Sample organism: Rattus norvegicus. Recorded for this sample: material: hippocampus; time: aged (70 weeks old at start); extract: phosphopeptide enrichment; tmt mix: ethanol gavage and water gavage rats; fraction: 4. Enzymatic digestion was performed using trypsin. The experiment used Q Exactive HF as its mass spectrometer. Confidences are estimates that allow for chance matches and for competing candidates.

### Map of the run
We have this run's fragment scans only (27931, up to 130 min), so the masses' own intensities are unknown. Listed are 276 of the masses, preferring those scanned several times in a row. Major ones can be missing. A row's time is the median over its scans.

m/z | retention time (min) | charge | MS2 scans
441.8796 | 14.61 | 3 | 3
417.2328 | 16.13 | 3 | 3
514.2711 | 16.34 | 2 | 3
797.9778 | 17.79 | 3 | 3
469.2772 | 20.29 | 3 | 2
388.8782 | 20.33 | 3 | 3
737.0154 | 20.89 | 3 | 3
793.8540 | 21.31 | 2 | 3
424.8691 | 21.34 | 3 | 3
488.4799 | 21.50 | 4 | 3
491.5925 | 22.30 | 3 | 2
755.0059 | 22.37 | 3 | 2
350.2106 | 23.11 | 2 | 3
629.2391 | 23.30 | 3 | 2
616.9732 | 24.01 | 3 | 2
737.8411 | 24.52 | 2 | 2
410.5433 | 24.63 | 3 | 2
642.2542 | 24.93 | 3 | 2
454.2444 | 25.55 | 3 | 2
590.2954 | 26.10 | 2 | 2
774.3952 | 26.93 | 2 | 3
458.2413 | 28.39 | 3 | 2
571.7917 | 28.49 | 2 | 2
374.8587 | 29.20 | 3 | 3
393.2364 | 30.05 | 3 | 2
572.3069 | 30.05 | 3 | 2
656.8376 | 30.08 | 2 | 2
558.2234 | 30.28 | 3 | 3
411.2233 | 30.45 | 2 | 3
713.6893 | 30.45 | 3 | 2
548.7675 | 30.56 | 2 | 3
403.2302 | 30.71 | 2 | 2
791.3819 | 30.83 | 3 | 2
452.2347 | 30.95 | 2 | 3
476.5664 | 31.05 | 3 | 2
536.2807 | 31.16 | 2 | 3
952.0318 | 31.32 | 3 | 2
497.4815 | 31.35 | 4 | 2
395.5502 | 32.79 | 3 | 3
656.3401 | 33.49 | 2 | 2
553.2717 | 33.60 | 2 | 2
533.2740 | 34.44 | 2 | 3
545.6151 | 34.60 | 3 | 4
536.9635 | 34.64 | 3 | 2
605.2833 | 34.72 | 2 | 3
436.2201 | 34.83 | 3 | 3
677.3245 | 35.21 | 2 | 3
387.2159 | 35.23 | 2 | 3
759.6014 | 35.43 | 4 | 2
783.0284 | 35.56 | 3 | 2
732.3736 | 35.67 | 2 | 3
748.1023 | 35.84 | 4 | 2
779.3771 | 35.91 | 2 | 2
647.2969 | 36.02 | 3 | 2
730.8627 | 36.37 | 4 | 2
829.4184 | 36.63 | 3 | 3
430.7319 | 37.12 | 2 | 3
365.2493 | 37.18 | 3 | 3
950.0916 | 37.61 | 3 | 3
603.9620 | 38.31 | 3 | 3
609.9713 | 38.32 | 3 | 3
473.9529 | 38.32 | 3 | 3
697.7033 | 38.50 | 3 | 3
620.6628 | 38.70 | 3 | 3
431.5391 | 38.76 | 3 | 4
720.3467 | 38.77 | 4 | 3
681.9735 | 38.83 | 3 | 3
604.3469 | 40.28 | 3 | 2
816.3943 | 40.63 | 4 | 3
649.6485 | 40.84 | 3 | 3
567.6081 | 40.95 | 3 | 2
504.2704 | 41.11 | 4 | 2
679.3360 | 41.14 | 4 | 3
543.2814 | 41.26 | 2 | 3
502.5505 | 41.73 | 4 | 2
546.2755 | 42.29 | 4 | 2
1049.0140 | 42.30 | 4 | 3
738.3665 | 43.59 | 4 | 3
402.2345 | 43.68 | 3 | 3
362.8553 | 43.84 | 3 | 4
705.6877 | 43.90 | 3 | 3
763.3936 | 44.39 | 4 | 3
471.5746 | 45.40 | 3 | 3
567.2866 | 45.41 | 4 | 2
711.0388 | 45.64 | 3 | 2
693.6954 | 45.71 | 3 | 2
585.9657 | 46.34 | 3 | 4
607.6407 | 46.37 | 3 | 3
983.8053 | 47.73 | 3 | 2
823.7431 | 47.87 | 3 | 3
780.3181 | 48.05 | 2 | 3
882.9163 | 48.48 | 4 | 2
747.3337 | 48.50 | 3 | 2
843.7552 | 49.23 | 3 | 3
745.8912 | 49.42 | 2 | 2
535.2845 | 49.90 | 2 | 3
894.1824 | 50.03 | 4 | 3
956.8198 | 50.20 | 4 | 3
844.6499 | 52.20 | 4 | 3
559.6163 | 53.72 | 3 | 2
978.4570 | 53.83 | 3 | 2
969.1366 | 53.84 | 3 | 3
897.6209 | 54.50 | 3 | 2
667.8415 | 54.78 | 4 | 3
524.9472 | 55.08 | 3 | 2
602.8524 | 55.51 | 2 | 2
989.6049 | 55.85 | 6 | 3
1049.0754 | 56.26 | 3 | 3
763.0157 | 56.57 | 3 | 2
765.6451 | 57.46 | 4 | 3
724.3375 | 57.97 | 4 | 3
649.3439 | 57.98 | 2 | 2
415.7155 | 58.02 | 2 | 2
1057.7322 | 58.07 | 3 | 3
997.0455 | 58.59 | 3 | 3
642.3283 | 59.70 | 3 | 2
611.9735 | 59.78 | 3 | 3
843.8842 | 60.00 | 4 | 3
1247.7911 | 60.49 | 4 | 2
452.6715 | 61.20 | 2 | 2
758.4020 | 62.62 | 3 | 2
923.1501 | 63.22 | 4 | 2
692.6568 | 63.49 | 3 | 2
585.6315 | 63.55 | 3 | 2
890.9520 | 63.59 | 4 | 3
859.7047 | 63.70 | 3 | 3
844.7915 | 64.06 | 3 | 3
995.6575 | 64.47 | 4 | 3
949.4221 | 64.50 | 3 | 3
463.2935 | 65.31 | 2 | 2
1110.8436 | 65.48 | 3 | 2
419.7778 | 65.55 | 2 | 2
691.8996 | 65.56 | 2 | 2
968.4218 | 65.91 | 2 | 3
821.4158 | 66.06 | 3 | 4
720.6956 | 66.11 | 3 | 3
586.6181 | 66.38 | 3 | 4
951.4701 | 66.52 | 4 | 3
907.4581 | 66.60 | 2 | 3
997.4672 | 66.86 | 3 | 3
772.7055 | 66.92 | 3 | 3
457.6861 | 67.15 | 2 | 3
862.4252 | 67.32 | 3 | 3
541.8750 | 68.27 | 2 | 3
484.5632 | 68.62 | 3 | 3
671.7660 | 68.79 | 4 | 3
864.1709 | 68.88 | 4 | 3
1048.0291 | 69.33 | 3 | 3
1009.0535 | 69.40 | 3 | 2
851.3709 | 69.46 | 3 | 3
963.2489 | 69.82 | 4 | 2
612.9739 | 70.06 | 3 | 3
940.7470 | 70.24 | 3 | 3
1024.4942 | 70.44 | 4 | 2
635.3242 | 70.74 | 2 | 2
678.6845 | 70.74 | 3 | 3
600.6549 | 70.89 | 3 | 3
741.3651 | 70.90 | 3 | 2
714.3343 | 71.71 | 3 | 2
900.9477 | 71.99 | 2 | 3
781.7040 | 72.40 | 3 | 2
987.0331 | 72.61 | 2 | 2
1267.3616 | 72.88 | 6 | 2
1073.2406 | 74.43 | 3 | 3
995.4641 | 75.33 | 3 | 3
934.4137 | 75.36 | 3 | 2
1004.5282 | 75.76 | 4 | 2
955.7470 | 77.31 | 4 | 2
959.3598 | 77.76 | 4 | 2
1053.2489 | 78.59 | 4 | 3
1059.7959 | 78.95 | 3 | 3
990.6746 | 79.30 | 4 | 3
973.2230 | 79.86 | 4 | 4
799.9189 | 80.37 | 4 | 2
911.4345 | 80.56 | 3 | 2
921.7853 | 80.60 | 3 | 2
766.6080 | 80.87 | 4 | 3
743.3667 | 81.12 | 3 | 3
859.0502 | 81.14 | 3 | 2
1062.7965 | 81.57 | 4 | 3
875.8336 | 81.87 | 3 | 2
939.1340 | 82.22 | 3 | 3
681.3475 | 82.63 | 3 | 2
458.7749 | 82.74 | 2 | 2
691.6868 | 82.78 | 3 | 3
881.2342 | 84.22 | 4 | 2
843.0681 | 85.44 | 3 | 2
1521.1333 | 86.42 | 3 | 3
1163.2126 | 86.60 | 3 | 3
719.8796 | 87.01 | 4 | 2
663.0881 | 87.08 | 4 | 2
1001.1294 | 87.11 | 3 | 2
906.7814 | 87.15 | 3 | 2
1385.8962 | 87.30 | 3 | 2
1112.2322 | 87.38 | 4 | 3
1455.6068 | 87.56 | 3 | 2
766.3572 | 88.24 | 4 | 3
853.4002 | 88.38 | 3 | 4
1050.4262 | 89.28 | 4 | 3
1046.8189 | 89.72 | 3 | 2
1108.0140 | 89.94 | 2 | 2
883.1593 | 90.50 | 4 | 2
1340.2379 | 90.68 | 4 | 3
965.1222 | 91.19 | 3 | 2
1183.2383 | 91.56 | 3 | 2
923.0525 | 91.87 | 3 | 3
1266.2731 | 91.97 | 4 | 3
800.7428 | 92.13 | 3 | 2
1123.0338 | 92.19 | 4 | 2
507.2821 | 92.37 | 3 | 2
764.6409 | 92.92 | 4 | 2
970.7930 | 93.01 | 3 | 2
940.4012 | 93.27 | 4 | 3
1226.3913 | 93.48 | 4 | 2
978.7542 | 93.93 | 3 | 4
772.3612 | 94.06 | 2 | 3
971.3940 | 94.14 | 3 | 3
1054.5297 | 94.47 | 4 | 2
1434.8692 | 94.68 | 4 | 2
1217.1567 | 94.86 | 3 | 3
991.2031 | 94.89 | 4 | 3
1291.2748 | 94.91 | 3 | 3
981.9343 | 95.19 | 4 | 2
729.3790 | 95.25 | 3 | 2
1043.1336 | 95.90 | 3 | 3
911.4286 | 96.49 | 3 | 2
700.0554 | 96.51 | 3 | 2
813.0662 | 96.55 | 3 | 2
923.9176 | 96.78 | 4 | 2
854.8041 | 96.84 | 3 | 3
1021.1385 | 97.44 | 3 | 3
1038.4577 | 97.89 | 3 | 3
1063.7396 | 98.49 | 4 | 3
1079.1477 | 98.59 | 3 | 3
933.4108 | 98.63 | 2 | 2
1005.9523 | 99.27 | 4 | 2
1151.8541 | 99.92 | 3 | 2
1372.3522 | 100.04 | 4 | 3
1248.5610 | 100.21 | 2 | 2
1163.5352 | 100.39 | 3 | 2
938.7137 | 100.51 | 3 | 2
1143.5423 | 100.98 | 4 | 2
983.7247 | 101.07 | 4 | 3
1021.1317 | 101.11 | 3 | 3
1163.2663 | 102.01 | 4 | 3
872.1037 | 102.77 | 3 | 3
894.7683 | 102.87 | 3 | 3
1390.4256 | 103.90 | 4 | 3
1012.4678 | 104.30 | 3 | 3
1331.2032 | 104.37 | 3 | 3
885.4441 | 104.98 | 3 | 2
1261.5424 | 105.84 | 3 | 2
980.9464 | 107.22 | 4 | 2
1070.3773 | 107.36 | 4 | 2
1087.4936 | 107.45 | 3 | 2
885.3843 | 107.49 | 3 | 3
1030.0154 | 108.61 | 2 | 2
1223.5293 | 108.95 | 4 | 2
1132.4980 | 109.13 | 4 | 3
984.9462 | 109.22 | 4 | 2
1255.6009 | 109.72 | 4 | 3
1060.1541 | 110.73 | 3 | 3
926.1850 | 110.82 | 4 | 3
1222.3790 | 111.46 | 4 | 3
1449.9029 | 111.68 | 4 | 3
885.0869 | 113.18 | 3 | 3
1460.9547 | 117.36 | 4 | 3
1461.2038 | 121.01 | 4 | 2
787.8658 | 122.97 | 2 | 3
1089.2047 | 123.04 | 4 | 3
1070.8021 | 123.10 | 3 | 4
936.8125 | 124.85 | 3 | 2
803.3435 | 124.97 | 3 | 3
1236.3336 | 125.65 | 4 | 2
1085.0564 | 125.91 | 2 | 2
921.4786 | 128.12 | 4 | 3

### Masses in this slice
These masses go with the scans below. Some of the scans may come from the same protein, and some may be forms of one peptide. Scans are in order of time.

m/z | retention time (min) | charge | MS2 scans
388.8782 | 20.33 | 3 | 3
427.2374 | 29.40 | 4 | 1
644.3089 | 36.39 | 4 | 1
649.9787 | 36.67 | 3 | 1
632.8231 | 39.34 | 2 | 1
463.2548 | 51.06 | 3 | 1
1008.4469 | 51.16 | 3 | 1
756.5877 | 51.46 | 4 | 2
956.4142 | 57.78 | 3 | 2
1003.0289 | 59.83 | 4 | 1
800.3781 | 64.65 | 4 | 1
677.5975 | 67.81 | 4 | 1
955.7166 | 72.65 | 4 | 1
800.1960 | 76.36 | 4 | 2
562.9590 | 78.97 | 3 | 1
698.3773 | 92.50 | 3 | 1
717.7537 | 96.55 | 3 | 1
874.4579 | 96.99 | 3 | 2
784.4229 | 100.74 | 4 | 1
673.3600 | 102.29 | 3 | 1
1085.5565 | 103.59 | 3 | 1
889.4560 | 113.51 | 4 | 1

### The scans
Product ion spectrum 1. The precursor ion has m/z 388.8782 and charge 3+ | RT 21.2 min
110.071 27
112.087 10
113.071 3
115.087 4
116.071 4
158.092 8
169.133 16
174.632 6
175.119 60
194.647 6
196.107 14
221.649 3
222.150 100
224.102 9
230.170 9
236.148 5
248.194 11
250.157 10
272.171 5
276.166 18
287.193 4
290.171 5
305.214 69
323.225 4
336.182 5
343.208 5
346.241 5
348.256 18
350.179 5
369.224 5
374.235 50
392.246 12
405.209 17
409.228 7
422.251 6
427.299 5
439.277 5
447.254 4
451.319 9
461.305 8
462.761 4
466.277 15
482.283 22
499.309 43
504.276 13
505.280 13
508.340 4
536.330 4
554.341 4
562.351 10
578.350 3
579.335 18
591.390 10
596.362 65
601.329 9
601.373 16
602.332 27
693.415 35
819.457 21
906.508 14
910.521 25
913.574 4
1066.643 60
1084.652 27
Ranked matches:
1. [TMTpro]-S[Phospho]PPRPAR (confidence 98%)
Protein: a variant or close relative of RCG57798, isoform CRA_a (rCG_57798, A6JHL9)
Marked peaks:
  112.09 Imm-R-NH3
  158.09 y1-NH3
  175.12 y1
  250.16 y4++
  290.17 y5-NH3++
  305.21 whole tag
  343.21 y3
  422.25 internal PRPA
  482.28 y4-NH3
  499.31 y4
  579.34 y5-NH3
  596.36 y5
  693.42 y6

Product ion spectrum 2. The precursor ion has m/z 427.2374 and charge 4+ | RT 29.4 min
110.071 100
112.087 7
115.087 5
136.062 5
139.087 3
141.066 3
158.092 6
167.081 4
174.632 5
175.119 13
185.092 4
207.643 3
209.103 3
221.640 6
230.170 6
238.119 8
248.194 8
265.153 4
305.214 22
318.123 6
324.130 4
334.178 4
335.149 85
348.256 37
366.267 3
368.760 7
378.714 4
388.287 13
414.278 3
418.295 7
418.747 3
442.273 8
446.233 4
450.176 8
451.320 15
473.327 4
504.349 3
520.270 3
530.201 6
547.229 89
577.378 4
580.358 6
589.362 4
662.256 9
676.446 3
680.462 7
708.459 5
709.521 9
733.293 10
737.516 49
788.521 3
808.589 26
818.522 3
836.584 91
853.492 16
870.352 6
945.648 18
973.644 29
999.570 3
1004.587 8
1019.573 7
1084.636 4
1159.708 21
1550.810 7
Ranked matches:
1. [TMTpro]-K[TMTpro]VHADPDC[Carbamidomethyl]R (confidence 99%)
Protein: RCG57798, isoform CRA_a (rCG_57798, A6JHL9)
Marked peaks:
  110.07 Imm-H
  112.09 Imm-R-NH3
  158.09 y1-NH3
  175.12 y1
  209.10 internal HA
  305.21 whole tag
  318.12 y2-NH3
  324.13 internal HAD
  335.15 y2
  450.18 y3
  530.20 y4-NH3
  547.23 y4
  580.36 b5++
  662.26 y5
  709.52 a1
  733.29 y6
  737.52 b1
  808.59 a2
  836.58 b2
  870.35 y7
  945.65 a3
  973.64 b3
  1159.71 b5

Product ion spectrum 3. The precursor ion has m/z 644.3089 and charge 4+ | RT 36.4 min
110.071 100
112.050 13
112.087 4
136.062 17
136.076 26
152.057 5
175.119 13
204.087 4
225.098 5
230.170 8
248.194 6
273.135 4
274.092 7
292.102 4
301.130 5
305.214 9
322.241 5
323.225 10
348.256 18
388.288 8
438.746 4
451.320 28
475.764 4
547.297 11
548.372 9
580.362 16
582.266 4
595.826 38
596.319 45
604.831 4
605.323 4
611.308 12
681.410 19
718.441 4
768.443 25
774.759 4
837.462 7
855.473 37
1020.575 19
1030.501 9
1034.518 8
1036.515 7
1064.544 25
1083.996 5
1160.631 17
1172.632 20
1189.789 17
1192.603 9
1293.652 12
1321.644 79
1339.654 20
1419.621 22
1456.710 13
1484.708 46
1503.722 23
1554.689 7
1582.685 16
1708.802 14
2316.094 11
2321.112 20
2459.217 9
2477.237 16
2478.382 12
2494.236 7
Ranked matches:
1. [TMTpro]-RQQYS[Phospho]DQEYHSSTEK[TMTpro] (confidence 99%)
Protein: Tight junction protein 2 (Tjp2, A0ABK0LFN1)
Marked peaks:
  110.07 Imm-H
  112.09 Imm-R-NH3
  136.08 Imm-Y
  225.10 internal HS
  273.14 internal YH-CO
  301.13 internal YH
  305.21 whole tag
  451.32 y1
  580.36 y2
  681.41 y3
  768.44 y4
  837.46 y5-H2O
  855.47 y5
  1064.54 b6-H3PO4
  1192.60 b7-H3PO4
  1321.64 b8-H3PO4
  1419.62 b8
  1484.71 b9-H3PO4
  1554.69 a9
  1582.69 b9
  1708.80 b11-H3PO4

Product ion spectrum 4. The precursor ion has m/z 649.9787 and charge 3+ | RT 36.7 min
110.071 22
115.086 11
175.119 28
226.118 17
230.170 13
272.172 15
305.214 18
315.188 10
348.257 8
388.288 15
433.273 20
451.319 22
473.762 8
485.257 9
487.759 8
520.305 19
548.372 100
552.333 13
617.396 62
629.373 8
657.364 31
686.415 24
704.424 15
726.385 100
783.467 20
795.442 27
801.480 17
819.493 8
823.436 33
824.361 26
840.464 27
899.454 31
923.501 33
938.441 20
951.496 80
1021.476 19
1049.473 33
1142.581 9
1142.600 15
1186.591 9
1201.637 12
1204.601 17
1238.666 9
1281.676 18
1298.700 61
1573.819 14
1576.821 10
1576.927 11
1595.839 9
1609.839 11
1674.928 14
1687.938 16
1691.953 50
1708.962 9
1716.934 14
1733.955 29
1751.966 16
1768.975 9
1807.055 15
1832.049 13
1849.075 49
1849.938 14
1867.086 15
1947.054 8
Ranked matches:
1. [TMTpro]-QSHS[Phospho]PQPSS[Phospho]PK[TMTpro] (confidence 95%)
Protein: Junctophilin (Jph1, A6JF93)
Marked peaks:
  110.07 Imm-H
  226.12 internal PQ
  305.21 whole tag
  433.27 b1
  451.32 y1
  520.31 b2
  548.37 y2
  617.40 y3-H3PO4
  629.37 a3
  657.36 b3
  704.42 y4-H3PO4
  726.39 b4-H3PO4
  801.48 y5-H3PO4
  823.44 b5-H3PO4
  824.36 b4
  899.45 y5
  951.50 b6-H3PO4
  1021.48 a6
  1049.47 b6

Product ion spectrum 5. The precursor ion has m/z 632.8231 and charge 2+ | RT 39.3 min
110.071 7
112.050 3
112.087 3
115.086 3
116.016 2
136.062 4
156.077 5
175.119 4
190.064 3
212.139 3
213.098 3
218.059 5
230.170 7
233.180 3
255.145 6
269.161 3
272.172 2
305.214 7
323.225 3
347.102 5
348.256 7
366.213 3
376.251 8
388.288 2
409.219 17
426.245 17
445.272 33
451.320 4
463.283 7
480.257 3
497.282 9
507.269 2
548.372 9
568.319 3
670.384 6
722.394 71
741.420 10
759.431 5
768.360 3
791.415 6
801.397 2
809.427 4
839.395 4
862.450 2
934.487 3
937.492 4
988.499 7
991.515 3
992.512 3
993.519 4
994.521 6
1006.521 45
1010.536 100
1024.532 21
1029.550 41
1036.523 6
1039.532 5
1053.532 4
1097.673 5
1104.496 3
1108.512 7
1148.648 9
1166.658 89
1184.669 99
Ranked matches:
1. [TMTpro]-AS[Phospho]PGAAPGPR (confidence 99%)
Protein: Leucine rich repeat containing 75A (Lrrc75a, A0ABK0MAP6)
Marked peaks:
  112.09 Imm-R-NH3
  175.12 y1
  255.15 y2-NH3
  272.17 y2
  305.21 whole tag
  348.26 a1
  376.25 b1
  409.22 y4-NH3
  426.25 y4
  445.27 b2-H3PO4
  480.26 y5-NH3
  497.28 y5
  568.32 y6
  670.38 b5-H3PO4
  722.39 y8
  741.42 b6-H3PO4
  768.36 b5
  791.42 y9-H3PO4
  839.40 b6

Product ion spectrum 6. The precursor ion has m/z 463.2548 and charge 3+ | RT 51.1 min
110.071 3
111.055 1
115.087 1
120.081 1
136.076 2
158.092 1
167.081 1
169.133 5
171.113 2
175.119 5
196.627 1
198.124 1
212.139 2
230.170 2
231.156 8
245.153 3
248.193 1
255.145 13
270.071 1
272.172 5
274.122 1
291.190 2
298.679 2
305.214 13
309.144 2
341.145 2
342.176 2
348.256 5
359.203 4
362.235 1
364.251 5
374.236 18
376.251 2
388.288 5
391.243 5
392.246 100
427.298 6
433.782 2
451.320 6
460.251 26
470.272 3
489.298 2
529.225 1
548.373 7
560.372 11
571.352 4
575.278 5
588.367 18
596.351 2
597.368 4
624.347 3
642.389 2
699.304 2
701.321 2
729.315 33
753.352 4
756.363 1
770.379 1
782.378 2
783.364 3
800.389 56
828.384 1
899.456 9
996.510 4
Ranked matches:
1. [TMTpro]-SPPSS[Phospho]PK[TMTpro] (confidence 55%)
2. [TMTpro]-SPPS[Phospho]SPK[TMTpro] (confidence 40%)
Protein: Choline-phosphate cytidylyltransferase B (Pcyt1b, Q9QZC4) (or a close relative)
Marked peaks under the best match:
  305.21 whole tag
  364.25 a1
  392.25 b1
  451.32 y1
  489.30 b2
  548.37 y2
  899.46 y5
  996.51 y6

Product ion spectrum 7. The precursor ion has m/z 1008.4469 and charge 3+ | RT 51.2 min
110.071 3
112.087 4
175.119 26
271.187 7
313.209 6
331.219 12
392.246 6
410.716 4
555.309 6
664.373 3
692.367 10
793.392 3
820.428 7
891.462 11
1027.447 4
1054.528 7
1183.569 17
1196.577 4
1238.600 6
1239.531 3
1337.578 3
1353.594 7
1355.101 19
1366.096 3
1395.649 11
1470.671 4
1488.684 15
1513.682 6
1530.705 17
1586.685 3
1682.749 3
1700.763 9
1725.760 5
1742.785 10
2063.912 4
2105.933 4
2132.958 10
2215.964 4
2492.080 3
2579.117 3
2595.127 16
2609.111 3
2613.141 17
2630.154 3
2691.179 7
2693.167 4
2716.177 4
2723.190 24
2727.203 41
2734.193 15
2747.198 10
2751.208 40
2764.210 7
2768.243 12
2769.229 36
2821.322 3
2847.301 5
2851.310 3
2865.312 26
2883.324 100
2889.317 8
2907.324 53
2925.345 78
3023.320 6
Ranked matches:
1. [TMTpro]-SYHQAYEPDYEGRYS[Phospho]PSYDRR (confidence 95%)
Protein: Tight junction protein 2 (Tjp2, A0ABK0LFN1)
Marked peaks:
  110.07 Imm-H
  112.09 Imm-R-NH3
  175.12 y1
  313.21 y2-H2O
  331.22 y2
  392.25 b1
  410.72 b4++
  555.31 b2
  664.37 a3
  692.37 b3
  793.39 y6
  820.43 b4
  891.46 b5
  1054.53 b6
  1183.57 b7
  1238.60 y10-H3PO4
  1395.65 b9
  1530.71 y12-H3PO4
  1742.79 y14-H3PO4
  2105.93 y17-H3PO4
  2132.96 b15-H3PO4
  2595.13 b19-H3PO4
  3023.32 precursor

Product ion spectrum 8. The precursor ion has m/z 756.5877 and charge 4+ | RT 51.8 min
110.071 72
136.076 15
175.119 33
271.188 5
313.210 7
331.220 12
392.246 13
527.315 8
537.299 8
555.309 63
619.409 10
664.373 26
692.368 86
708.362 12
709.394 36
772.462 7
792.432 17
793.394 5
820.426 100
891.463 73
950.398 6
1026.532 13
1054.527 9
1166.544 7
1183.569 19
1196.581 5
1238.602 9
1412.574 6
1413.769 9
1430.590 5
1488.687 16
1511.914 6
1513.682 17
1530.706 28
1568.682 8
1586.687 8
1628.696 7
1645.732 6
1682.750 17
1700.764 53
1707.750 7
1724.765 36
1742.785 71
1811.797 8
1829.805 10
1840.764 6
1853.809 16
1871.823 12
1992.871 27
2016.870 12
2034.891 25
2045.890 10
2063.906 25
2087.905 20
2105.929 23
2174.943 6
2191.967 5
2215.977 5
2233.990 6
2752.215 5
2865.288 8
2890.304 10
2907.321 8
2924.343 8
Same neutral mass as scan 7, in a different charge state. Shared peaks include scan 7's b3, b4, b5, b6, b7, y1, y2 and y6.
Ranked matches:
1. [TMTpro]-SYHQAYEPDYEGRYS[Phospho]PSYDRR (confidence 95%)
2. [TMTpro]-SYHQAYEPDYEGRYSPS[Phospho]YDRR (confidence 5%)
Protein: Tight junction protein 2 (Tjp2, A0ABK0LFN1)
Marked peaks under the best match:
  110.07 Imm-H
  136.08 Imm-Y
  175.12 y1
  313.21 y2-H2O
  331.22 y2
  392.25 b1
  527.32 a2
  537.30 b2-H2O
  555.31 b2
  664.37 a3
  692.37 b3
  792.43 a4
  793.39 y6
  820.43 b4
  891.46 b5
  1026.53 a6
  1054.53 b6
  1166.54 b7-NH3
  1183.57 b7
  1238.60 y10-H3PO4
  1530.71 y12-H3PO4
  1628.70 y12
  1645.73 y13-H3PO4
  1742.79 y14-H3PO4
  1840.76 y14
  1871.82 y15-H3PO4
  2034.89 y16-H3PO4
  2105.93 y17-H3PO4
  2233.99 y18-H3PO4

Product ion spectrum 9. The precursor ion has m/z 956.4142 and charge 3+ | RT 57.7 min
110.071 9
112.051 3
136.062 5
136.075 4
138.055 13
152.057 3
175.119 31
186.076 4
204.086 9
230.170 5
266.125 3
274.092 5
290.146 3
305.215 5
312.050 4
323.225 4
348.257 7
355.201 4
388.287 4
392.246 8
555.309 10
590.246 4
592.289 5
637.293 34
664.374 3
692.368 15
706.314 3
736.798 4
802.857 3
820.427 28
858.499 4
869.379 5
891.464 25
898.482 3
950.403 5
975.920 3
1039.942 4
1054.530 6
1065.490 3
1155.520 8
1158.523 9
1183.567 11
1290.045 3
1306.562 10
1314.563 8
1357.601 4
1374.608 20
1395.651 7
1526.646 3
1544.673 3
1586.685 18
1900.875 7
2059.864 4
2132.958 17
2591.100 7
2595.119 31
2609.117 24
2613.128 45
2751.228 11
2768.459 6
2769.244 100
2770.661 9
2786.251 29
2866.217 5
Relative to scan 7, the neutral mass is about 156.10 Da lighter. Shared peaks include scan 7's b2, b3, b4, b5, b6, b7, b9 and y1. Shifted by that mass: that scan's y6 to 637.29 (y5 here).
Ranked matches:
1. [TMTpro]-SYHQAYEPDYEGRYS[Phospho]PSYDR (confidence 99%)
Protein: Tight junction protein 2 (Tjp2, A0ABK0LFN1)
Marked peaks:
  110.07 Imm-H
  136.08 Imm-Y
  175.12 y1
  266.13 internal HQ
  290.15 y2
  305.22 whole tag
  392.25 b1
  555.31 b2
  592.29 b7++
  637.29 y5
  664.37 a3
  692.37 b3
  706.31 y6-H3PO4
  736.80 y11++
  820.43 b4
  869.38 y7-H3PO4
  891.46 b5
  950.40 precursor-H2O+++
  1054.53 b6
  1183.57 b7
  1374.61 y11-H3PO4
  1395.65 b9
  1586.69 y13-H3PO4
  1900.88 b13
  2132.96 b15-H3PO4
  2595.12 b19-H3PO4

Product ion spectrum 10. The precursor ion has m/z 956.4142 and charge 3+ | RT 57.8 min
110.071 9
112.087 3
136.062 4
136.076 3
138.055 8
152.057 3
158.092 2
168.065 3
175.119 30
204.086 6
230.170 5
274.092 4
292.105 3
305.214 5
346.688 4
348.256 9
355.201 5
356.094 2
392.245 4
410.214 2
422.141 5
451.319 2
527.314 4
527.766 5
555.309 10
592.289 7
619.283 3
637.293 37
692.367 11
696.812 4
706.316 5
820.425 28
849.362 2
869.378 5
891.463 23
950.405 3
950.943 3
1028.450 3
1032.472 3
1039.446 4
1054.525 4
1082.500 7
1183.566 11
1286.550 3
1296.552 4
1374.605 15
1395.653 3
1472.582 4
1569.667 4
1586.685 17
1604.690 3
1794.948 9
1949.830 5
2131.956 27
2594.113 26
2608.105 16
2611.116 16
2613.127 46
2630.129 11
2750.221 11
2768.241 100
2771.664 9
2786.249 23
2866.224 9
Same precursor as scan 9 and at about the same time. Shared peaks include that scan's b4, b5, b6, b7, b7++, b9, y1 and y5.
Ranked matches:
1. [TMTpro]-SYHQAYEPDYEGRYS[Phospho]PSYDR (confidence 99%)
Protein: Tight junction protein 2 (Tjp2, A0ABK0LFN1)
Marked peaks:
  110.07 Imm-H
  112.09 Imm-R-NH3
  136.08 Imm-Y
  158.09 y1-NH3
  175.12 y1
  305.21 whole tag
  346.69 b3++
  392.25 b1
  527.31 a2
  527.77 b6++
  555.31 b2
  592.29 b7++
  619.28 y5-H2O
  637.29 y5
  692.37 b3
  706.32 y6-H3PO4
  820.43 b4
  869.38 y7-H3PO4
  891.46 b5
  950.41 precursor-H2O+++
  950.94 b13++
  1032.47 b14++
  1039.45 y17-H3PO4++
  1054.53 b6
  1082.50 y9-H3PO4
  1183.57 b7
  1374.61 y11-H3PO4
  1395.65 b9
  1472.58 y11
  1586.69 y13-H3PO4
  1949.83 y16-H3PO4

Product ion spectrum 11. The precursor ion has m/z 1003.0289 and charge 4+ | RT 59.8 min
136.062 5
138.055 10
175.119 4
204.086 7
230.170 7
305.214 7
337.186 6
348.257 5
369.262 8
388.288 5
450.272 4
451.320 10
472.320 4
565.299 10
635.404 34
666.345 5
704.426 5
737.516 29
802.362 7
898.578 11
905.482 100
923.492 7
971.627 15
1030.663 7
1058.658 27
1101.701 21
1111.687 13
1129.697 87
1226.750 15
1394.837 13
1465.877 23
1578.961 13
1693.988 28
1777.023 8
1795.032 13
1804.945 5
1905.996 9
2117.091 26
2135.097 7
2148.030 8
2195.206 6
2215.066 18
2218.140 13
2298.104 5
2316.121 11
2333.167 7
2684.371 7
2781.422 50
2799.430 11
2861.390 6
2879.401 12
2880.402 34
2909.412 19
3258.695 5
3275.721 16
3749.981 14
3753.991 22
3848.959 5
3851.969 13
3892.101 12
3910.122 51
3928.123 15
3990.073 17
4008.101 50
Ranked matches:
1. [TMTpro]-K[TMTpro]PHSAPPAAIDTPNTGQGSSQTALRDS[Phospho]PSK[TMTpro] (confidence 85%)
2. [TMTpro]-K[TMTpro]PHSAPPAAIDTPNTGQGS[Phospho]SQTALRDSPSK[TMTpro] (confidence 5%)
3. [TMTpro]-K[TMTpro]PHSAPPAAIDTPNTGQGSS[Phospho]QTALRDSPSK[TMTpro] (confidence 5%)
Protein: Family with sequence similarity 124 member A (Fam124a, A0A0G2JV50)
Marked peaks under the best match:
  305.21 whole tag
  337.19 internal APPA
  369.26 b1++
  450.27 internal PPAAI
  451.32 y1
  565.30 internal PPAAID
  635.40 y3
  704.43 y4-H3PO4
  737.52 b1
  971.63 b3
  1030.66 a4
  1058.66 b4
  1101.70 a5
  1111.69 b5-H2O
  1129.70 b5
  1226.75 b6
  1394.84 b8
  1465.88 b9
  1578.96 b10
  1693.99 b11
  1777.02 b12-H2O
  1795.03 b12
  1804.95 y15-H3PO4
  1906.00 y16-H3PO4
  2117.09 y18-H3PO4
  2215.07 y18
  2218.14 y19-H3PO4
  2298.10 y19-H2O
  2316.12 y19
  2333.17 y20-H3PO4
  2880.40 y25

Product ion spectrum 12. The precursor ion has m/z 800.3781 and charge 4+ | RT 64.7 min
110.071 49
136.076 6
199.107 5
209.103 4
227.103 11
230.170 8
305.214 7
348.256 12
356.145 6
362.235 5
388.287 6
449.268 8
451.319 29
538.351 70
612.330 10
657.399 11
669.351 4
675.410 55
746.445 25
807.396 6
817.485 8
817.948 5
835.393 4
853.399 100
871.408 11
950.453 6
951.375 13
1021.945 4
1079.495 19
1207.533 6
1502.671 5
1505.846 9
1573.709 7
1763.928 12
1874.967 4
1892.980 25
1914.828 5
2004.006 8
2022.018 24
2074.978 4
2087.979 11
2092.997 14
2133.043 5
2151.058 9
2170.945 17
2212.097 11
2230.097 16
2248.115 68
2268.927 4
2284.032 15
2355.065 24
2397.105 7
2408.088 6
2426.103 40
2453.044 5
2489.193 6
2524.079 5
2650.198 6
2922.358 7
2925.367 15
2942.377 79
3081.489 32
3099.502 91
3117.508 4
Ranked matches:
1. [TMTpro]-GSYGS[Phospho]DPEEEEEYRQQLAAHSK[TMTpro] (confidence 99%)
Protein: Tight junction protein 2 (Tjp2, A0ABK0LFN1)
Marked peaks:
  110.07 Imm-H
  136.08 Imm-Y
  199.11 internal PE-CO
  209.10 internal AH
  227.10 internal PE
  305.21 whole tag
  356.15 internal PEE
  362.24 b1
  449.27 b2
  451.32 y1
  538.35 y2
  612.33 b3
  657.40 y3-H2O
  669.35 b4
  675.41 y3
  746.45 y4
  817.49 y5
  817.95 y11++
  853.40 b6-H3PO4
  950.45 b7-H3PO4
  951.38 b6
  1021.95 b15-H3PO4++
  1079.50 b8-H3PO4
  1505.85 y10
  1763.93 y12
  1874.97 y13-H2O
  1892.98 y13
  1914.83 b14-H3PO4
  2004.01 y14-H2O
  2022.02 y14
  2133.04 y15-H2O
  2151.06 y15
  2170.95 b16-H3PO4
  2230.10 y16-H2O
  2248.12 y16
  2268.93 b16
  2284.03 b17-H3PO4
  2355.07 b18-H3PO4
  2426.10 b19-H3PO4
  2453.04 b18
  2489.19 y19-H3PO4
  2524.08 b19
  2650.20 b21-H3PO4

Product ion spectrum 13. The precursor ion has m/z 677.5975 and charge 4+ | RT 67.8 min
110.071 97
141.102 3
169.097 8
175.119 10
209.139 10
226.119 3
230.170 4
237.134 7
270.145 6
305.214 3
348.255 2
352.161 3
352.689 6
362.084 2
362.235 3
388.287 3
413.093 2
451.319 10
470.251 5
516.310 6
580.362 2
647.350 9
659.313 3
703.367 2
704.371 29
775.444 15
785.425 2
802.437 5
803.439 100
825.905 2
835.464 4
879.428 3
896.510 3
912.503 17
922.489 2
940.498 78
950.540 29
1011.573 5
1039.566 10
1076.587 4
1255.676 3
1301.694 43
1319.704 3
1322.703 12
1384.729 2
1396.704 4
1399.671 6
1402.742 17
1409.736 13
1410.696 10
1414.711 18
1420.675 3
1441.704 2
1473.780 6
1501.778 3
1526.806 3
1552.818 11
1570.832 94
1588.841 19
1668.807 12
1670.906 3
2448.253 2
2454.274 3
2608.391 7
Ranked matches:
1. [TMTpro]-GPGMGVHVPATPQGS[Phospho]PMK[TMTpro]DR (confidence 98%)
Protein: Tubulin-specific chaperone cofactor E-like protein (Tbcel, Q5PQJ7)
Marked peaks:
  110.07 Imm-H
  141.10 internal PA-CO
  169.10 internal PA
  175.12 y1
  209.14 internal VH-CO
  226.12 internal PQ
  237.13 internal VH
  270.15 internal PAT
  305.21 whole tag
  362.24 b1
  516.31 b3
  647.35 b4
  704.37 b5
  775.44 a6
  785.43 b6-H2O
  803.44 b6
  825.91 y12-H2O++
  879.43 b15++
  912.50 a7
  922.49 b7-H2O
  940.50 b7
  950.54 y5
  1011.57 a8
  1039.57 b8
  1076.59 y7-H3PO4
  1301.69 y9-H3PO4
  1399.67 y9
  1402.74 y10-H3PO4
  1473.78 y11-H3PO4
  1570.83 y12-H3PO4
  1668.81 y12

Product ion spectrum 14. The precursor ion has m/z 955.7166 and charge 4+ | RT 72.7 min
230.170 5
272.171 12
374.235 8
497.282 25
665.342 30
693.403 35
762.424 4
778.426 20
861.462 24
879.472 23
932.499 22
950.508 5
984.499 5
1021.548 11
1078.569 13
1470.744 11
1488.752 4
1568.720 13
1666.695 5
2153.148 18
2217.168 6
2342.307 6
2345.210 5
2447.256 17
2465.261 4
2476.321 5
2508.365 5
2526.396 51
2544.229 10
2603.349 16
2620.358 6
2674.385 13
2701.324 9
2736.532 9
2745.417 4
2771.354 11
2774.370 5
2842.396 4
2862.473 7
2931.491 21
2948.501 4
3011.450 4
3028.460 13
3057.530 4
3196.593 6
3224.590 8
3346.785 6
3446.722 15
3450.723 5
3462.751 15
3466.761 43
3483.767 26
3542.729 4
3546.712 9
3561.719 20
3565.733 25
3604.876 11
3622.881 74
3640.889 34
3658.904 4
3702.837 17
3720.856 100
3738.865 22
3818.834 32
Ranked matches:
1. [TMTpro]-STGDITAAGVTEANK[TMTpro]EPRS[Phospho]QEES[Phospho]PVPQPR (confidence 70%)
2. [TMTpro]-STGDITAAGVT[Phospho]EANK[TMTpro]EPRSQEES[Phospho]PVPQPR (confidence 15%)
Protein: Tight junction protein 2 (Tjp2, A0ABK0LFN1)
Marked peaks under the best match:
  272.17 y2
  497.28 y4
  665.34 b4
  693.40 y6
  762.42 y7-H3PO4
  778.43 b5
  861.46 b6-H2O
  879.47 b6
  932.50 b7-H2O
  950.51 b7
  1021.55 b8
  1078.57 b9
  1568.72 y13-H3PO4
  1666.70 y13
  2476.32 b19-H3PO4
  2701.32 y21-H3PO4
  2862.47 b22-H3PO4
  3057.53 y25-H3PO4
  3450.72 b27-H3PO4

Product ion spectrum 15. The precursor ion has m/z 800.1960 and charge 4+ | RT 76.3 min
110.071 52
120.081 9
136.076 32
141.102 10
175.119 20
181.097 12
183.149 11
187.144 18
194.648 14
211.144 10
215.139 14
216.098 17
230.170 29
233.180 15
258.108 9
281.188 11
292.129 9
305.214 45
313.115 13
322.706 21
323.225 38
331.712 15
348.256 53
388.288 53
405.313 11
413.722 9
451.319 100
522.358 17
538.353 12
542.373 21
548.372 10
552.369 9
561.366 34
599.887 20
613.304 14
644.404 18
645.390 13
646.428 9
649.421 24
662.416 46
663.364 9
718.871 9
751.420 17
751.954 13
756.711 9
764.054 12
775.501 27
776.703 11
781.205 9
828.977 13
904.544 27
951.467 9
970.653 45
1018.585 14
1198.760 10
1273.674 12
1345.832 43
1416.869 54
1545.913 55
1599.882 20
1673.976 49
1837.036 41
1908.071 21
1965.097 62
Ranked matches:
1. K[TMTpro]QTIENSQGAYQEAFDISK[TMTpro]K[TMTpro] (confidence 75%)
2. [TMTpro]-KQTIENSQGAYQEAFDISK[TMTpro]K[TMTpro] (confidence 25%)
Protein: 14-3-3 protein theta (Ywhaq, P68255)
Marked peaks under the best match:
  120.08 Imm-F
  136.08 Imm-Y
  187.14 internal TI-CO
  215.14 internal TI
  216.10 internal SQ
  258.11 internal QE
  281.19 b2++
  292.13 internal YQ
  305.21 whole tag
  322.71 b3-H2O++
  331.71 b3++
  405.31 a1
  451.32 y1
  542.37 y4++
  561.37 b2
  599.89 y5++
  644.40 b3-H2O
  645.39 b3-NH3
  662.42 b3
  775.50 b4
  828.98 y9-NH3++
  904.54 b5
  970.65 y3
  1018.59 b6
  1198.76 y5
  1273.67 b9-NH3
  1345.83 y6
  1416.87 y7
  1545.91 y8
  1673.98 y9
  1837.04 y10
  1908.07 y11
  1965.10 y12

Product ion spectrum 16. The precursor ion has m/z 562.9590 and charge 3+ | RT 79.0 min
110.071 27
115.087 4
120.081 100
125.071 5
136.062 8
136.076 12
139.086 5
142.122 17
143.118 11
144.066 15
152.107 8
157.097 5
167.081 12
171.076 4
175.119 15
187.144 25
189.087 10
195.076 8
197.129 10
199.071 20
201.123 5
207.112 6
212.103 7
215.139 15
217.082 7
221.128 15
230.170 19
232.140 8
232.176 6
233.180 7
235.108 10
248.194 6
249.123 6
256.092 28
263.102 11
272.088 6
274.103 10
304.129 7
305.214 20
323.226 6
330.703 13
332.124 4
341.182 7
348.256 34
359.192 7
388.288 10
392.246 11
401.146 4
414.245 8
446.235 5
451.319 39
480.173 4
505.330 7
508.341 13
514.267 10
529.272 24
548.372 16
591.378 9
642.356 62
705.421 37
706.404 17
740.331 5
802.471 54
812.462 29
Ranked matches: unidentified

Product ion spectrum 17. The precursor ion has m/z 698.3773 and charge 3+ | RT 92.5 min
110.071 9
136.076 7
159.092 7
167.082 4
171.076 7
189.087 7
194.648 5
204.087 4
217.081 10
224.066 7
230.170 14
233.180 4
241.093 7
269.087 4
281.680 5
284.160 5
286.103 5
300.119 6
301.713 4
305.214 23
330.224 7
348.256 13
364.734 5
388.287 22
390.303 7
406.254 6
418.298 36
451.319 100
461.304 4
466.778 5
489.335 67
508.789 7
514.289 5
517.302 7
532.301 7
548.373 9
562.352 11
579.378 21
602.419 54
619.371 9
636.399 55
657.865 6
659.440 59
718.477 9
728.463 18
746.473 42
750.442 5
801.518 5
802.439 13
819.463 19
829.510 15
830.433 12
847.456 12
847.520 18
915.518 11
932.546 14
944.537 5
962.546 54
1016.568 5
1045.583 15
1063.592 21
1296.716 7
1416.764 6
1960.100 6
Ranked matches:
1. [TMTpro]-LALGSTDTLS[Phospho]NGQK[TMTpro] (confidence 99%)
Protein: RCG57798, isoform CRA_a (rCG_57798, A6JHL9)
Marked peaks:
  171.08 internal ST-H2O
  189.09 internal ST
  217.08 internal TD
  281.68 y2-NH3++
  305.21 whole tag
  390.30 a1
  418.30 b1
  451.32 y1
  466.78 y6-H3PO4++
  489.34 b2
  517.30 y7-H3PO4++
  562.35 y2-NH3
  579.38 y2
  602.42 b3
  619.37 y3-NH3
  636.40 y3
  659.44 b4
  718.48 a5
  728.46 b5-H2O
  746.47 b5
  750.44 y4
  819.46 y5-H3PO4
  829.51 b6-H2O
  847.52 b6
  932.55 y6-H3PO4
  944.54 b7-H2O
  962.55 b7
  1045.58 b8-H2O
  1063.59 b8
  1416.76 b12-H3PO4

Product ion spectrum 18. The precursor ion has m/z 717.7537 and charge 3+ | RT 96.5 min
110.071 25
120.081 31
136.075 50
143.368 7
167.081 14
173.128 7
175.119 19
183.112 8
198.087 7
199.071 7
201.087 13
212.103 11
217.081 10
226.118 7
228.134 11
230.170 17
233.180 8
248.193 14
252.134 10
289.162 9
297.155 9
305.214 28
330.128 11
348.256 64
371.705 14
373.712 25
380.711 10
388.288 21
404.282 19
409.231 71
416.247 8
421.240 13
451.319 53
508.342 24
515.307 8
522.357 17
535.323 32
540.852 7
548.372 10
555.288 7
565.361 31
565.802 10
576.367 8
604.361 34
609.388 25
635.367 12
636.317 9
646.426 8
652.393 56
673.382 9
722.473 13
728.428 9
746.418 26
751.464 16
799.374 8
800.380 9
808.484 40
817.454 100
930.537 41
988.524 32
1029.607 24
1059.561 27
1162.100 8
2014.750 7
Ranked matches:
1. [TMTpro]-VMPNAIVQSVGVSGGK[TMTpro] (confidence 99%)
Protein: Apoptosis-inducing factor 1, mitochondrial (Aifm1, Q9JM53)
Marked peaks:
  305.21 whole tag
  404.28 b1
  451.32 y1
  508.34 y2
  535.32 b2
  565.36 y3
  635.37 y4-NH3
  652.39 y4
  746.42 b4
  751.46 y5
  808.48 y6
  817.45 b5
  930.54 b6
  1029.61 b7

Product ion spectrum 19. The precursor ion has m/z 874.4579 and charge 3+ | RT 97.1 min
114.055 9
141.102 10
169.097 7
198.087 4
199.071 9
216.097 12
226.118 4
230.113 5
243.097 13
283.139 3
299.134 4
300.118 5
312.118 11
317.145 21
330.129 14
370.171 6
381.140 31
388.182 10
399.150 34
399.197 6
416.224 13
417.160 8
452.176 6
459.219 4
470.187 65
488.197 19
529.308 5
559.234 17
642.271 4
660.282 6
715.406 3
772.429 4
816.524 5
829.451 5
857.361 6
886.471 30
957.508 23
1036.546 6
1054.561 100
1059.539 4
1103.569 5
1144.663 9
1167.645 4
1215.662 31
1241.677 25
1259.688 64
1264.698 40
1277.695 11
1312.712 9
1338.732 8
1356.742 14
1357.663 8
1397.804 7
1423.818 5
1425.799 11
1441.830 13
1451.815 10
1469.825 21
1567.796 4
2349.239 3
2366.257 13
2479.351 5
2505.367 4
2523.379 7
Ranked matches:
1. [TMTpro]-LRLEAS[Phospho]TSDPLPAGGGSVLPGSR (confidence 40%)
2. [TMTpro]-LRLEASTS[Phospho]DPLPAGGGSVLPGSR (confidence 35%)
3. [TMTpro]-LRLEAST[Phospho]SDPLPAGGGSVLPGSR (confidence 20%)
Protein: RCG57798, isoform CRA_a (rCG_57798, A6JHL9)
Marked peaks under the best match:
  141.10 internal PA-CO
  169.10 internal PA
  226.12 internal PAG
  283.14 internal PAGG
  300.12 internal SDP
  399.20 y4-NH3
  416.22 y4
  529.31 y5
  715.41 y7
  772.43 y8
  816.52 b4
  829.45 y9
  886.47 y10
  957.51 y11
  1036.55 b6-H2O
  1054.56 b6
  1103.57 b19++
  1144.66 b8-H3PO4
  1167.65 y13
  1259.69 b9-H3PO4
  1264.70 y14
  1356.74 b10-H3PO4
  1357.66 b9
  1469.83 b11-H3PO4
  1567.80 b11

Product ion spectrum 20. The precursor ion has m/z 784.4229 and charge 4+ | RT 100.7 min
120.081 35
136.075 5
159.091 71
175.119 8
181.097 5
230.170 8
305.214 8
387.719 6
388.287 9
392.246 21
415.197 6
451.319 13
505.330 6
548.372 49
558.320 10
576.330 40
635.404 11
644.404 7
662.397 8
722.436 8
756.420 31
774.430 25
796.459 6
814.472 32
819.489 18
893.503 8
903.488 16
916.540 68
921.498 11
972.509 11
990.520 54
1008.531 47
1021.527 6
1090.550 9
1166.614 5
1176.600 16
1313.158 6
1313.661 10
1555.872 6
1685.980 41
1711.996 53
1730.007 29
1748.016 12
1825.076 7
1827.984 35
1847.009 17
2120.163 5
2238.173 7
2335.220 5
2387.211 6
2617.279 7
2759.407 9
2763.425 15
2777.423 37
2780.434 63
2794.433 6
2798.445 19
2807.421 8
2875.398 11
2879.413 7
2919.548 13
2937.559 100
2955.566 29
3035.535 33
Ranked matches:
1. [TMTpro]-SPSPTFSWLPNK[TMTpro]TS[Phospho]PPSSPK[TMTpro] (confidence 85%)
2. [TMTpro]-SPSPTFSWLPNK[TMTpro]T[Phospho]SPPSSPK[TMTpro] (confidence 10%)
Protein: Choline-phosphate cytidylyltransferase B (Pcyt1b, Q9QZC4)
Marked peaks under the best match:
  120.08 Imm-F
  159.09 Imm-W
  305.21 whole tag
  392.25 b1
  451.32 y1
  548.37 y2
  558.32 b3-H2O
  576.33 b3
  635.40 y3
  644.40 internal PNK[TMTpro]
  722.44 y4
  756.42 b5-H2O
  774.43 b5
  819.49 y5
  893.50 a6
  903.49 b6-H2O
  916.54 y6
  921.50 b6
  990.52 b7-H2O
  1008.53 b7
  1176.60 b8-H2O
  1730.01 y11-H3PO4
  1827.98 y11

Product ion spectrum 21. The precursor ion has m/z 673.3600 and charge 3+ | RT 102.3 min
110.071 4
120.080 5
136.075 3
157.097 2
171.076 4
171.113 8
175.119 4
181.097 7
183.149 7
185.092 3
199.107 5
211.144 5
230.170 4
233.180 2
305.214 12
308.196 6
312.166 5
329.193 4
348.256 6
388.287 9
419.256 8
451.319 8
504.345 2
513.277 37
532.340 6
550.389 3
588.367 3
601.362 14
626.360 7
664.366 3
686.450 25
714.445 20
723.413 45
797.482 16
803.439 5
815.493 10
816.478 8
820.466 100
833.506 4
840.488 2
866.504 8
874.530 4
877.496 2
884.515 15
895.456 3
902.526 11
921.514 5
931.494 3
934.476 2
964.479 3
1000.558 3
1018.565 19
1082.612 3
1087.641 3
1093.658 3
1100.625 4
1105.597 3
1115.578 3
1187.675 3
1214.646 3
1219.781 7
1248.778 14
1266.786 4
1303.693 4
Ranked matches:
1. [TMTpro]-NLS[Phospho]LTSPTPPLPSPGR (confidence 70%)
2. [TMTpro]-NLSLTS[Phospho]PTPPLPSPGR (confidence 25%)
Protein: WAS/WASL-interacting protein family member 1 (Wipf1, Q6IN36)
Marked peaks under the best match:
  157.10 internal SP-CO
  171.11 internal PT-CO
  175.12 y1
  181.10 internal PT-H2O
  183.15 internal PL-CO
  185.09 internal SP
  199.11 internal PT
  211.14 internal PL
  305.21 whole tag
  308.20 internal PPL
  312.17 y3-NH3
  329.19 y3
  419.26 b1
  504.35 a2
  513.28 y5
  532.34 b2
  601.36 b3-H3PO4
  626.36 y6
  714.45 b4-H3PO4
  723.41 y7
  803.44 y8-NH3
  815.49 b5-H3PO4
  820.47 y8
  895.46 b5-H2O
  902.53 b6-H3PO4
  921.51 y9
  1000.56 y10-H2O
  1018.57 y10
  1100.63 b8-H3PO4
  1105.60 y11

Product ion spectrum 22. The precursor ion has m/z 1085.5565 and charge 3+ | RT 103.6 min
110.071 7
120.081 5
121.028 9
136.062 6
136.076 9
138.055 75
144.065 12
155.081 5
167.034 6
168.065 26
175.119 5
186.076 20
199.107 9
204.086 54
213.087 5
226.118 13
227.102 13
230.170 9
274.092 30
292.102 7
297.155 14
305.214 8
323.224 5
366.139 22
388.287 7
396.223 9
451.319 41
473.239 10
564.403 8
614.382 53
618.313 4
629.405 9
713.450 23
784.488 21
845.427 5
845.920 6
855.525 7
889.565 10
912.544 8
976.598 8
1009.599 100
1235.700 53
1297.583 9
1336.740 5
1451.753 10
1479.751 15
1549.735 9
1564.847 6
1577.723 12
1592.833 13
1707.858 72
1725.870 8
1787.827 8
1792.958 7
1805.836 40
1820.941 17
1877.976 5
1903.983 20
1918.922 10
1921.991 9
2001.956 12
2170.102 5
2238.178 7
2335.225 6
Ranked matches:
1. [TMTpro]-RVSGGSGSSSS[Phospho]PFLDLTPEPGAAVYK[TMTpro] (confidence 55%)
2. [TMTpro]-RVSGGSGSSS[Phospho]SPFLDLTPEPGAAVYK[TMTpro] (confidence 15%)
3. [TMTpro]-RVSGGSGSS[Phospho]SSPFLDLTPEPGAAVYK[TMTpro] (confidence 10%)
4. [TMTpro]-RVSGGSGS[Phospho]SSSPFLDLTPEPGAAVYK[TMTpro] (confidence 10%)
Protein: RCG57798, isoform CRA_a (rCG_57798, A6JHL9)
Marked peaks under the best match:
  120.08 Imm-F
  136.08 Imm-Y
  155.08 internal PG
  199.11 internal TP
  226.12 internal PGA
  227.10 internal PE
  297.16 internal PGAA
  305.21 whole tag
  396.22 internal PGAAV
  451.32 y1
  473.24 internal PFLD
  614.38 y2
  618.31 b11-H3PO4++
  629.41 b3-H2O
  713.45 y3
  784.49 y4
  855.53 y5
  912.54 y6
  1009.60 y7
  1235.70 y9
  1336.74 y10
  1479.75 b13-H3PO4
  1549.74 a13
  1564.85 y12
  1577.72 b13
  1592.83 b14-H3PO4
  1707.86 b15-H3PO4
  1787.83 b15-H2O
  1805.84 b15
  1820.94 b16-H3PO4
  1918.92 b16
  1921.99 b17-H3PO4
  2001.96 b17-H2O

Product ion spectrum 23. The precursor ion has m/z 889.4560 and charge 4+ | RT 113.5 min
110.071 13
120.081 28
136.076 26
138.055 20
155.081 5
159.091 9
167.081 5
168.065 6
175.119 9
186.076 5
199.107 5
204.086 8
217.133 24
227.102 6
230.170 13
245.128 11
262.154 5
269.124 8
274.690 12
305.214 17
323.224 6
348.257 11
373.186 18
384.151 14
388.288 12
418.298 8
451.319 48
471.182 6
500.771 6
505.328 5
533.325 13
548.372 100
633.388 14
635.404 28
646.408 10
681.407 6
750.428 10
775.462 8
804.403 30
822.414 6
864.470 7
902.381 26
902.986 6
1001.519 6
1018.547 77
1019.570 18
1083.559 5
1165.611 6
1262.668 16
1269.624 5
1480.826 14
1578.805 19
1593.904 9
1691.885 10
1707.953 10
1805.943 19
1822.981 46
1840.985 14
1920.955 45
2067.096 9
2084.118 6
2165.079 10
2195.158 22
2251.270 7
Ranked matches:
1. [TMTpro]-LDS[Phospho]SDPFK[TMTpro]LNDPFQPFPGNDSPK[TMTpro] (confidence 55%)
2. [TMTpro]-LDSS[Phospho]DPFK[TMTpro]LNDPFQPFPGNDSPK[TMTpro] (confidence 45%)
Protein: Epidermal growth factor receptor pathway substrate 15 (Eps15, A0A8I5YC99)
Marked peaks under the best match:
  120.08 Imm-F
  155.08 internal PG
  217.13 internal PF-CO
  245.13 internal PF
  269.12 internal PGN
  274.69 y2++
  305.21 whole tag
  373.19 internal PFQ
  384.15 internal PGND
  418.30 b1
  451.32 y1
  471.18 internal PGNDS
  500.77 y7-H2O++
  505.33 a2
  533.33 b2
  548.37 y2
  635.40 y3
  750.43 y4
  775.46 internal K[TMTpro]LND
  804.40 b5-H3PO4
  864.47 y5
  902.38 b5
  1001.52 y7-NH3
  1018.55 y7
  1165.61 y8
  1262.67 y9
  1480.83 b8-H3PO4
  1578.81 b8
  1593.90 b9-H3PO4
  1691.89 b9
  1707.95 b10-H3PO4
  1805.94 b10
  1822.98 b11-H3PO4
  1920.96 b11
  2067.10 b13-H3PO4
  2165.08 b13
  2195.16 b14-H3PO4

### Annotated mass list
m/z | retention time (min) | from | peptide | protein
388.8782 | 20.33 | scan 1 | [TMTpro]-S[Phospho]PPRPAR | a variant or close relative of RCG57798, isoform CRA_a (A6JHL9)
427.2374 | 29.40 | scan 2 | [TMTpro]-K[TMTpro]VHADPDC[Carbamidomethyl]R | RCG57798, isoform CRA_a (A6JHL9)
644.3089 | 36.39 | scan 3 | [TMTpro]-RQQYS[Phospho]DQEYHSSTEK[TMTpro] | Tjp2
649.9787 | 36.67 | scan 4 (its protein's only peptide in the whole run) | [TMTpro]-QSHS[Phospho]PQPSS[Phospho]PK[TMTpro] | Jph1 (rests on one peptide)
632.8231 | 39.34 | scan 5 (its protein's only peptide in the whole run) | [TMTpro]-AS[Phospho]PGAAPGPR | Lrrc75a (rests on one peptide)
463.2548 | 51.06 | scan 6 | [TMTpro]-SPPSS[Phospho]PK[TMTpro] (site uncertain) | Pcyt1b (or a close relative)
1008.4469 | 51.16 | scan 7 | [TMTpro]-SYHQAYEPDYEGRYS[Phospho]PSYDRR | Tjp2
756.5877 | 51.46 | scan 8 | [TMTpro]-SYHQAYEPDYEGRYS[Phospho]PSYDRR (site uncertain) | Tjp2
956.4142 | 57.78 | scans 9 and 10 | [TMTpro]-SYHQAYEPDYEGRYS[Phospho]PSYDR | Tjp2
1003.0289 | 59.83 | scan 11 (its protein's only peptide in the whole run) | [TMTpro]-K[TMTpro]PHSAPPAAIDTPNTGQGSSQTALRDS[Phospho]PSK[TMTpro] (site uncertain) | Fam124a (rests on one peptide)
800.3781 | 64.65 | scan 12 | [TMTpro]-GSYGS[Phospho]DPEEEEEYRQQLAAHSK[TMTpro] | Tjp2
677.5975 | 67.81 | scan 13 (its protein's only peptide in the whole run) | [TMTpro]-GPGMGVHVPATPQGS[Phospho]PMK[TMTpro]DR | Tbcel (rests on one peptide)
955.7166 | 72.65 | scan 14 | [TMTpro]-STGDITAAGVTEANK[TMTpro]EPRS[Phospho]QEES[Phospho]PVPQPR (site uncertain) | Tjp2
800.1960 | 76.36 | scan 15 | K[TMTpro]QTIENSQGAYQEAFDISK[TMTpro]K[TMTpro] (site uncertain) | Ywhaq
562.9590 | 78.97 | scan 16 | unlabelled | -
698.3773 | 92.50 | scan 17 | [TMTpro]-LALGSTDTLS[Phospho]NGQK[TMTpro] | RCG57798, isoform CRA_a (A6JHL9)
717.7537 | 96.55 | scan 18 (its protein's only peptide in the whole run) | [TMTpro]-VMPNAIVQSVGVSGGK[TMTpro] | Aifm1 (rests on one peptide)
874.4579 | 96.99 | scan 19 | [TMTpro]-LRLEAS[Phospho]TSDPLPAGGGSVLPGSR (site uncertain) | RCG57798, isoform CRA_a (A6JHL9)
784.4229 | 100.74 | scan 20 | [TMTpro]-SPSPTFSWLPNK[TMTpro]TS[Phospho]PPSSPK[TMTpro] (site uncertain) | Pcyt1b
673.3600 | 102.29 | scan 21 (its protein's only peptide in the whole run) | [TMTpro]-NLS[Phospho]LTSPTPPLPSPGR (site uncertain) | Wipf1 (rests on one peptide)
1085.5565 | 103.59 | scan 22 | [TMTpro]-RVSGGSGSSSS[Phospho]PFLDLTPEPGAAVYK[TMTpro] (site uncertain) | RCG57798, isoform CRA_a (A6JHL9)
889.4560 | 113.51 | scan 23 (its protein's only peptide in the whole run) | [TMTpro]-LDS[Phospho]SDPFK[TMTpro]LNDPFQPFPGNDSPK[TMTpro] (site uncertain) | Eps15 (rests on one peptide)

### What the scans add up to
- Scans 1, 2, 17, 19 and 22: 5 peptides of RCG57798, isoform CRA_a (rCG_57798, A6JHL9) or of its close relatives.
- Scans 3, 7, 8, 9, 10, 12 and 14: 5 peptides of Tight junction protein 2 (Tjp2, A0ABK0LFN1). These scans cover residues 293-313, 468-482, 509-537 and 1198-1219 of its 1234 residues.
- Scans 6 and 20: 2 peptides of Choline-phosphate cytidylyltransferase B (Pcyt1b, Q9QZC4). These scans cover residues 333-352 of its 369 residues. 1 of the peptides could also come from a close relative.